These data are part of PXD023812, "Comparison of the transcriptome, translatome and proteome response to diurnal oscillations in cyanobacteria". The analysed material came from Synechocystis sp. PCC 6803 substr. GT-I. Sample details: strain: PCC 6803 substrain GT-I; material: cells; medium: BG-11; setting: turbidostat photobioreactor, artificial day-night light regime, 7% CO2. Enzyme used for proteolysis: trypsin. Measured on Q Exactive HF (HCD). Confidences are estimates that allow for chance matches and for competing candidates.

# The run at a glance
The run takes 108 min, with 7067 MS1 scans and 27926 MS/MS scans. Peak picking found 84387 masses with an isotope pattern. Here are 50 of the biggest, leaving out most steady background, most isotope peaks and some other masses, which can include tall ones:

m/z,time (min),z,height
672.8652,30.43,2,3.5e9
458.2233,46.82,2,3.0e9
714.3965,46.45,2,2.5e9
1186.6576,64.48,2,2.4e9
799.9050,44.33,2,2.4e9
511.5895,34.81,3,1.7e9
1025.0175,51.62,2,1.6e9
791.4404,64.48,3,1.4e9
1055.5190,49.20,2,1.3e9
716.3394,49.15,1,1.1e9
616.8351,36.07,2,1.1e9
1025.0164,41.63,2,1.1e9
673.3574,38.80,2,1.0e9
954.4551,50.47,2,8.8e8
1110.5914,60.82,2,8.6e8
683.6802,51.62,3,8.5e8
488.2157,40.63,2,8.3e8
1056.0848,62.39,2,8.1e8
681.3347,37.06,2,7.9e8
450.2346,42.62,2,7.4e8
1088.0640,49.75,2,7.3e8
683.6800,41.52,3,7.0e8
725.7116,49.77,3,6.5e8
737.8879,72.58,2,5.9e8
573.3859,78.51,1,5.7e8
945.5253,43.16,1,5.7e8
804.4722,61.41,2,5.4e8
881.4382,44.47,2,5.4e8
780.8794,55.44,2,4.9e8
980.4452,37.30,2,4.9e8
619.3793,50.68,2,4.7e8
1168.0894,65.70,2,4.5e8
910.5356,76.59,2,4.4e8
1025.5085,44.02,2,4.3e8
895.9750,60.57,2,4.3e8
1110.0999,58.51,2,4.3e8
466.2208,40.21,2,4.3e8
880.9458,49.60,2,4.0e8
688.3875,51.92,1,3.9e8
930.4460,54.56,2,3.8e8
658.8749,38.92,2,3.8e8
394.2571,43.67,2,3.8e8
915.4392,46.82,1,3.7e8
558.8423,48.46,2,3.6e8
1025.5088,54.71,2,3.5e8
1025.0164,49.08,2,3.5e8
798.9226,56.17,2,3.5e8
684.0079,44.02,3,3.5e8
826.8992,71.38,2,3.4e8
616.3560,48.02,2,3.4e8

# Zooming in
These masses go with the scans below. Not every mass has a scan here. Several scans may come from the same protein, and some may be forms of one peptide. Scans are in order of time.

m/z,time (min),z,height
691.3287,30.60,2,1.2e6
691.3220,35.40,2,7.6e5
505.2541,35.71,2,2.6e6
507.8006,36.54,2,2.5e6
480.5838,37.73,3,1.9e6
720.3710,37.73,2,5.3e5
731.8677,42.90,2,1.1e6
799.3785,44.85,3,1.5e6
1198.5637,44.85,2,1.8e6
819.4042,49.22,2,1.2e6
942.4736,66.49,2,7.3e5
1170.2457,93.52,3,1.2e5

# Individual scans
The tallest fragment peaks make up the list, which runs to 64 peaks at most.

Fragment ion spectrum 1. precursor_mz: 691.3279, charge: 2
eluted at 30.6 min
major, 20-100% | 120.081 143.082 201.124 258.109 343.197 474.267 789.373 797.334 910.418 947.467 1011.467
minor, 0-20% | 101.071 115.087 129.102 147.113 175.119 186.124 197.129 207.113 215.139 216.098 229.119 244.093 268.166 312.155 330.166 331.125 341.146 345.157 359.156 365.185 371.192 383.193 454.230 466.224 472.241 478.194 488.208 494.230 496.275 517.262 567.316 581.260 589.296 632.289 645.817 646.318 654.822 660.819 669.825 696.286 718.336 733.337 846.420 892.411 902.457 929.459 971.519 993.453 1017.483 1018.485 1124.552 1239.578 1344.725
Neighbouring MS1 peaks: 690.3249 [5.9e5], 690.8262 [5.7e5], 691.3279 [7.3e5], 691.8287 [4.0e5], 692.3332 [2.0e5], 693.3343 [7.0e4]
Likeliest peptide: AADITLTDSEM(ox)AK
Assignment confidence: almost certain
Source protein: Aldo/keto reductase slr0942 (slr0942, P74308)
Peaks accounted for: 147.113 y1 | 365.185 y3 | 494.230 y4 | 581.260 y5 | 696.286 y6 | 797.334 y7 | 910.418 y8 | 1011.467 y9 | 1124.552 y10 | 1239.578 y11 | 143.082 b2 | 258.109 b3 | 371.192 b4 | 472.241 b5 | 1017.483 b10 | 129.102 y1-18 | 201.124 y2-17 | 517.262 y5-64 | 632.289 y6-64 | 733.337 y7-64 | 846.420 y8-64 | 892.411 y8-18 | 947.467 y9-64 | 993.453 y9-18 | 454.230 b5-18 | 567.316 b6-18 | 115.087 a2 | 343.197 a4 | 197.129 internal-IT-18 | 215.139 internal-IT | 229.119 internal-DI | 312.155 internal-DIT-18 | 330.166 internal-DIT | 1018.485 b10 M+1

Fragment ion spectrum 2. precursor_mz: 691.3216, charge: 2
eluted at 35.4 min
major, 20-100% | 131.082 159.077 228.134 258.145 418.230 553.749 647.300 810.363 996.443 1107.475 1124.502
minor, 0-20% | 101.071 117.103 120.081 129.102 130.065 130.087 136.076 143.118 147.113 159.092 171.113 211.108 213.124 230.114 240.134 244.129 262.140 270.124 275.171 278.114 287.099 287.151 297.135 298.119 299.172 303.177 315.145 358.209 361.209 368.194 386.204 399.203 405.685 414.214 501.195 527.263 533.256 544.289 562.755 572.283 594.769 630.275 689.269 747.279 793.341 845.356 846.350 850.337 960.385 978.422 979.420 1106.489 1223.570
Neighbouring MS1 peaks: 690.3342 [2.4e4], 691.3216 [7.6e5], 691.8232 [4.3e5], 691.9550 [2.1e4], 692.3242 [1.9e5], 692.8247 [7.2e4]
Likeliest peptide: SAVQWYNDGVDK
Assignment confidence: almost certain
Source protein: Mitochondrial outer membrane 72K protein (mom72, P72802)
Peaks accounted for: 147.113 y1 | 262.140 y2 | 361.209 y3 | 418.230 y4 | 533.256 y5 | 647.300 y6 | 810.363 y7 | 405.685 y7^2 | 996.443 y8 | 1124.502 y9 | 562.755 y9^2 | 1223.570 y10 | 159.077 b2 | 258.145 b3 | 386.204 b4 | 572.283 b5 | 129.102 y1-18 | 130.087 y1-17 | 244.129 y2-18 | 630.275 y6-17 | 315.145 y6-18^2 | 793.341 y7-17 | 979.420 y8-17 | 1106.489 y9-18 | 1107.475 y9-17 | 553.749 y9-18^2 | 240.134 b3-18 | 368.194 b4-18 | 131.082 a2 | 358.209 a4 | 544.289 a5 | 143.118 internal-AV-28 | 171.113 internal-AV | 228.134 internal-VQ | 278.114 internal-YN | 287.099 internal-NDG | 299.172 internal-AVQ | 414.214 internal-VQW | 101.071 immonium Q | 136.076 immonium Y | 159.092 immonium W

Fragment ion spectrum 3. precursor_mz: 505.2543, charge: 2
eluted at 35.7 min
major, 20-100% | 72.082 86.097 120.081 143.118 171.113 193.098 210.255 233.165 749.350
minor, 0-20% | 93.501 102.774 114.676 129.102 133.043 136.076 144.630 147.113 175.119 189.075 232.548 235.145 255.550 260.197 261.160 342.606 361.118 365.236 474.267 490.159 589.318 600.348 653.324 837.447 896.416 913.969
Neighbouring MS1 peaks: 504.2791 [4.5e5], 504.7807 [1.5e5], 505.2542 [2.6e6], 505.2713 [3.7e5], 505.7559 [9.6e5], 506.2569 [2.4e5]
Likeliest peptide: LFC(cam)AEELK
Assignment confidence: almost certain
Source protein: dTDP-6-deoxy-L-mannose-dehydrogenase (rfbC, P72887)
Peaks accounted for: 147.113 y1 | 260.197 y2 | 589.318 y5 | 749.350 y6 | 896.416 y7 | 261.160 b2 | 129.102 y1-18 | 233.165 a2 | 361.118 internal-C(cam)AE | 490.159 internal-C(cam)AEE | 86.097 immonium L/I | 120.081 immonium F | 133.043 immonium C(cam)

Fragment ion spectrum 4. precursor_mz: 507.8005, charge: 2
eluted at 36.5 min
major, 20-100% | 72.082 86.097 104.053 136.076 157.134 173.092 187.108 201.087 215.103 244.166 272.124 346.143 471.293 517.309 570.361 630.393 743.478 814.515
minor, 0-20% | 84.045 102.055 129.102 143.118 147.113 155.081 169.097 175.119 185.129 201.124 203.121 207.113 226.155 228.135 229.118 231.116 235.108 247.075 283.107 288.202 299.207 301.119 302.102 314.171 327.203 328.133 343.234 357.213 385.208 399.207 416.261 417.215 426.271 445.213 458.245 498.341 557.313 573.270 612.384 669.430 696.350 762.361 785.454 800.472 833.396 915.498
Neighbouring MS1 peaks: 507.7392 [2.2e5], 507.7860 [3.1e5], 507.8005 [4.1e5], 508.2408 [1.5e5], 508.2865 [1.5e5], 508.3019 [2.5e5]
Likeliest peptide: AEAILTQIR
Assignment confidence: almost certain
Source protein: Mitochondrial outer membrane 72K protein (mom72, P72802)
Peaks accounted for: 175.119 y1 | 288.202 y2 | 416.261 y3 | 517.309 y4 | 630.393 y5 | 743.478 y6 | 814.515 y7 | 201.087 b2 | 272.124 b3 | 385.208 b4 | 612.384 y5-18 | 173.092 a2 | 357.213 a4 | 314.171 internal-EAI | 84.045 immonium E-18 | 86.097 immonium L/I | 102.055 immonium E
Probably mixed in: VDMVVGAVPK/2 at m/z 507.79, with 147.113 y1 | 215.103 b2 | 244.166 y2 | 343.234 y3 | 346.143 b3 | 445.213 b4 | 471.293 y5 | 570.361 y6 | 669.430 y7 | 800.472 y8 | 915.498 y9

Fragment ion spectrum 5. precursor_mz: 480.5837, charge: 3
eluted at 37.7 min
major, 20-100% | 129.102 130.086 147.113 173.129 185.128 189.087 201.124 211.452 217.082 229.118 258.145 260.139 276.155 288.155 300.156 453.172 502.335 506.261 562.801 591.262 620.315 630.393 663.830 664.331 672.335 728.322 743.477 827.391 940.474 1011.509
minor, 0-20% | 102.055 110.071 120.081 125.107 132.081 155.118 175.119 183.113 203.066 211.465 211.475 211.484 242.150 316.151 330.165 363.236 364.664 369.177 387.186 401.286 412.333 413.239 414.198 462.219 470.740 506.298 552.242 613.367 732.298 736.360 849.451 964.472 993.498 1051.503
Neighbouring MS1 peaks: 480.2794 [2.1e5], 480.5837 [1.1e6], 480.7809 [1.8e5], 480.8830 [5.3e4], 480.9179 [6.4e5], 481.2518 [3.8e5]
Likeliest peptide: LSN(deam)LALVHEADEK
Assignment confidence: almost certain
Source protein: Large ribosomal subunit protein bL35 (rpmI, P48959)
Peaks accounted for: 147.113 y1 | 276.155 y2 | 462.219 y4 | 591.262 y5 | 728.322 y6 | 364.664 y6^2 | 827.391 y7 | 414.198 y7^2 | 940.474 y8 | 470.740 y8^2 | 1011.509 y9 | 506.261 y9^2 | 562.801 y10^2 | 620.315 y11^2 | 663.830 y12^2 | 201.124 b2 | 316.151 b3 | 129.102 y1-18 | 130.086 y1-17 | 258.145 y2-18 | 993.498 y9-18 | 183.113 b2-18 | 173.129 a2 | 288.155 a3 | 185.128 internal-LA | 203.066 internal-SN(deam) | 229.118 internal-N(deam)L | 300.156 internal-N(deam)LA | 387.186 internal-SN(deam)LA | 413.239 internal-N(deam)LAL | 453.172 internal-HEAD | 102.055 immonium E | 110.071 immonium H | 664.331 y12^2 M+1

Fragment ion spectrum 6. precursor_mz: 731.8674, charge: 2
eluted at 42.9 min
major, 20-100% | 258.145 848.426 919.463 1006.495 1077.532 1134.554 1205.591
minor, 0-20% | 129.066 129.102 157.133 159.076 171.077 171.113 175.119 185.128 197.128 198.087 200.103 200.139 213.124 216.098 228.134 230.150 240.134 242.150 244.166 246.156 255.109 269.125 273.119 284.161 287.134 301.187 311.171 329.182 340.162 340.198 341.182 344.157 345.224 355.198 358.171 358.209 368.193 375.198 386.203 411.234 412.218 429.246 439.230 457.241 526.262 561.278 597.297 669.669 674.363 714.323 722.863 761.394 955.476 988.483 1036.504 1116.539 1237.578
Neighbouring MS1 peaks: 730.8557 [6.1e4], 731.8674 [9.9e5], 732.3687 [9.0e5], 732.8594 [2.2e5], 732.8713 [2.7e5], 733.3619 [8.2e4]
Likeliest peptide: SGLAGASASSLWEAR
Assignment confidence: almost certain
Source protein: Carboxyaminopropylagmatine decarboxylase (sll0873, P73562)
Peaks accounted for: 175.119 y1 | 246.156 y2 | 375.198 y3 | 561.278 y4 | 674.363 y5 | 761.394 y6 | 848.426 y7 | 919.463 y8 | 1006.495 y9 | 1077.532 y10 | 1134.554 y11 | 1205.591 y12 | 258.145 b3 | 329.182 b4 | 386.203 b5 | 457.241 b6 | 358.171 y3-17 | 988.483 y9-18 | 1116.539 y11-18 | 240.134 b3-18 | 311.171 b4-18 | 368.193 b5-18 | 439.230 b6-18 | 526.262 b7-18 | 597.297 b8-18 | 230.150 a3 | 301.187 a4 | 358.209 a5 | 429.246 a6 | 722.863 precursor-18^2 | 129.066 internal-AG | 157.133 internal-LA-28 | 159.076 internal-AS | 171.113 internal-GL | 185.128 internal-LA | 198.087 internal-GAS-18 | 200.103 internal-AGA | 216.098 internal-GAS | 242.150 internal-GLA | 287.134 internal-AGAS

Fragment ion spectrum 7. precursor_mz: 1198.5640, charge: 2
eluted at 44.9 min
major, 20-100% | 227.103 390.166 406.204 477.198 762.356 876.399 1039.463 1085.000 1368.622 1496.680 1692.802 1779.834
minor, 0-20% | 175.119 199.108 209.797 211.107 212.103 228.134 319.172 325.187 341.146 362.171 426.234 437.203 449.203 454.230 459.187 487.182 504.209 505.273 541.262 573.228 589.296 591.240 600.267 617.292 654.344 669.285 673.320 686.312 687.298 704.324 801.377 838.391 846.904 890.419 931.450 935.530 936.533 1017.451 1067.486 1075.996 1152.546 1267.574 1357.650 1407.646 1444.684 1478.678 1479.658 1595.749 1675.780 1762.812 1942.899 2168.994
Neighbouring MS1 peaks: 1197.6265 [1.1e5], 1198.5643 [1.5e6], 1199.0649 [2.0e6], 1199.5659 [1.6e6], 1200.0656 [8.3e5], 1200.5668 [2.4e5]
Likeliest peptide: INPEYSPVQTDLYNPC(cam)VSGSR
Assignment confidence: almost certain
Source protein: Carboxyaminopropylagmatine decarboxylase (sll0873, P73562)
Peaks accounted for: 175.119 y1 | 319.172 y3 | 406.204 y4 | 505.273 y5 | 762.356 y7 | 876.399 y8 | 1039.463 y9 | 1152.546 y10 | 1267.574 y11 | 1368.622 y12 | 1496.680 y13 | 1595.749 y14 | 1692.802 y15 | 846.904 y15^2 | 1779.834 y16 | 890.419 y16^2 | 1942.899 y17 | 2168.994 y19 | 1085.000 y19^2 | 228.134 b2 | 325.187 b3 | 454.230 b4 | 617.292 b5 | 704.324 b6 | 801.377 b7 | 1478.678 y13-18 | 1479.658 y13-17 | 1675.780 y15-17 | 838.391 y15-17^2 | 1762.812 y16-17 | 1075.996 y19-18^2 | 211.107 b2-17 | 437.203 b4-17 | 600.267 b5-17 | 686.312 b6-18 | 687.298 b6-17 | 426.234 a4 | 589.296 a5 | 199.108 internal-PE-28 | 212.103 internal-NP | 227.103 internal-PE | 341.146 internal-NPE | 390.166 internal-PEY | 477.198 internal-PEYS | 504.209 internal-NPEY | 541.262 internal-PVQTD | 654.344 internal-PVQTDL | 673.320 internal-PEYSPV

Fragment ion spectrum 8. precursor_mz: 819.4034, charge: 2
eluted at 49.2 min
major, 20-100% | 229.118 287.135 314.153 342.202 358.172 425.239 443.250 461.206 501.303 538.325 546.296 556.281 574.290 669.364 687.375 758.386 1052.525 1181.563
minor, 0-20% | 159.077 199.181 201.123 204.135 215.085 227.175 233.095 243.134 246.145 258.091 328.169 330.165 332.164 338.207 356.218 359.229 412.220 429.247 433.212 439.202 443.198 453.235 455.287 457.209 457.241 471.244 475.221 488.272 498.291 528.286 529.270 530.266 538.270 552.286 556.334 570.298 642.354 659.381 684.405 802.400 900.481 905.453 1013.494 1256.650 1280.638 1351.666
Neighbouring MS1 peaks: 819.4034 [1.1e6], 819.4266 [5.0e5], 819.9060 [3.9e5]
Likeliest peptide: TGQAVEFFPC(cam)PSIGK
Assignment confidence: almost certain
Source protein: Prephenate dehydratase (pheA, P72808)
Peaks accounted for: 204.135 y2 | 501.303 y5 | 758.386 y7 | 905.453 y8 | 453.235 y8^2 | 1052.525 y9 | 1181.563 y10 | 1280.638 y11 | 1351.666 y12 | 159.077 b2 | 287.135 b3 | 358.172 b4 | 457.241 b5 | 429.247 a5

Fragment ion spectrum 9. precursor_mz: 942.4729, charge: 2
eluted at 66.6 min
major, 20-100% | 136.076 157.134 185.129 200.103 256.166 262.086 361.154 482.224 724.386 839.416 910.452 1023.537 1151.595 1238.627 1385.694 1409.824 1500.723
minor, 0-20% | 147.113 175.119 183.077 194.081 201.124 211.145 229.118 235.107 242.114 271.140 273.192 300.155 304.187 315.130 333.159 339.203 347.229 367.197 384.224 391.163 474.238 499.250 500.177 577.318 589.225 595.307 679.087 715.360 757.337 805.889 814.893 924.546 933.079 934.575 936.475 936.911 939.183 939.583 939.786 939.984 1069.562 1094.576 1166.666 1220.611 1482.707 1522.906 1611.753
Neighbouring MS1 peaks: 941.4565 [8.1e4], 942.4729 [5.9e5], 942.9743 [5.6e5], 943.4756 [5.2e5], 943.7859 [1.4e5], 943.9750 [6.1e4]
Likeliest peptide: LAAQN(deam)FSGAIADFTESIK
Assignment confidence: almost certain
Source protein: Mitochondrial outer membrane 72K protein (mom72, P72802)
Peaks accounted for: 147.113 y1 | 347.229 y3 | 577.318 y5 | 724.386 y6 | 839.416 y7 | 910.452 y8 | 1023.537 y9 | 1094.576 y10 | 1151.595 y11 | 1238.627 y12 | 1385.694 y13 | 1500.723 y14 | 814.893 y15^2 | 185.129 b2 | 256.166 b3 | 384.224 b4 | 499.250 b5 | 1220.611 y12-18 | 1482.707 y14-18 | 1611.753 y15-17 | 805.889 y15-18^2 | 367.197 b4-17 | 482.224 b5-17 | 157.134 a2 | 200.103 internal-AQ | 201.124 internal-SI | 235.107 internal-FS | 271.140 internal-AAQ | 300.155 internal-IAD | 315.130 internal-AQN(deam) | 391.163 internal-QN(deam)F

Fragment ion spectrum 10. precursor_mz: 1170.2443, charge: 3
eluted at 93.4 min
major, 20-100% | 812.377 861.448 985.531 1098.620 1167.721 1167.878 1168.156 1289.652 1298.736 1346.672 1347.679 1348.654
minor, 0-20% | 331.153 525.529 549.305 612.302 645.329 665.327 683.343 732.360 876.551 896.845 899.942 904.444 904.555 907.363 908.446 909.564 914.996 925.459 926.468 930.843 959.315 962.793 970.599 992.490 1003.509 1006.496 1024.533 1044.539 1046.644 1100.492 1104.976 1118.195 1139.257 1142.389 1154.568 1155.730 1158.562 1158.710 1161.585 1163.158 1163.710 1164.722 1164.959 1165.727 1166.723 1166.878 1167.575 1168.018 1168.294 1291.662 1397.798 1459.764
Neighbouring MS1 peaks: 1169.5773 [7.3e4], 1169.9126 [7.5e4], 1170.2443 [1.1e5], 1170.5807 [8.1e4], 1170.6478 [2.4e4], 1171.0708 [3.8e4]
Likeliest peptide: no reliable match

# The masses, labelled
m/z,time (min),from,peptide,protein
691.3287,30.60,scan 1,AADITLTDSEM(ox)AK,slr0942
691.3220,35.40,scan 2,SAVQWYNDGVDK,mom72
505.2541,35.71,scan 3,LFC(cam)AEELK,rfbC
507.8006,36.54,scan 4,AEAILTQIR,mom72
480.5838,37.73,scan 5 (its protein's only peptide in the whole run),LSN(deam)LALVHEADEK,rpmI (rests on one peptide)
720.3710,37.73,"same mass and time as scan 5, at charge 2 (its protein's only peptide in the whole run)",LSN(deam)LALVHEADEK,rpmI (rests on one peptide)
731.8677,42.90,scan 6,SGLAGASASSLWEAR,sll0873
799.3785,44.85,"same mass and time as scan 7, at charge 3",INPEYSPVQTDLYNPC(cam)VSGSR,sll0873
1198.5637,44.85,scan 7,INPEYSPVQTDLYNPC(cam)VSGSR,sll0873
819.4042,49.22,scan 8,TGQAVEFFPC(cam)PSIGK,pheA
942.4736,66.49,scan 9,LAAQN(deam)FSGAIADFTESIK,mom72
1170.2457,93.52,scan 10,unlabelled,-

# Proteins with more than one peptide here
- Scans 2, 4 and 9: 3 peptides of Mitochondrial outer membrane 72K protein (mom72, P72802). These scans cover residues 41-70 and 254-262 of its 266 residues.
- Scans 6 and 7: 2 peptides of Carboxyaminopropylagmatine decarboxylase (sll0873, P73562). These scans cover residues 65-79 and 137-157 of its 387 residues.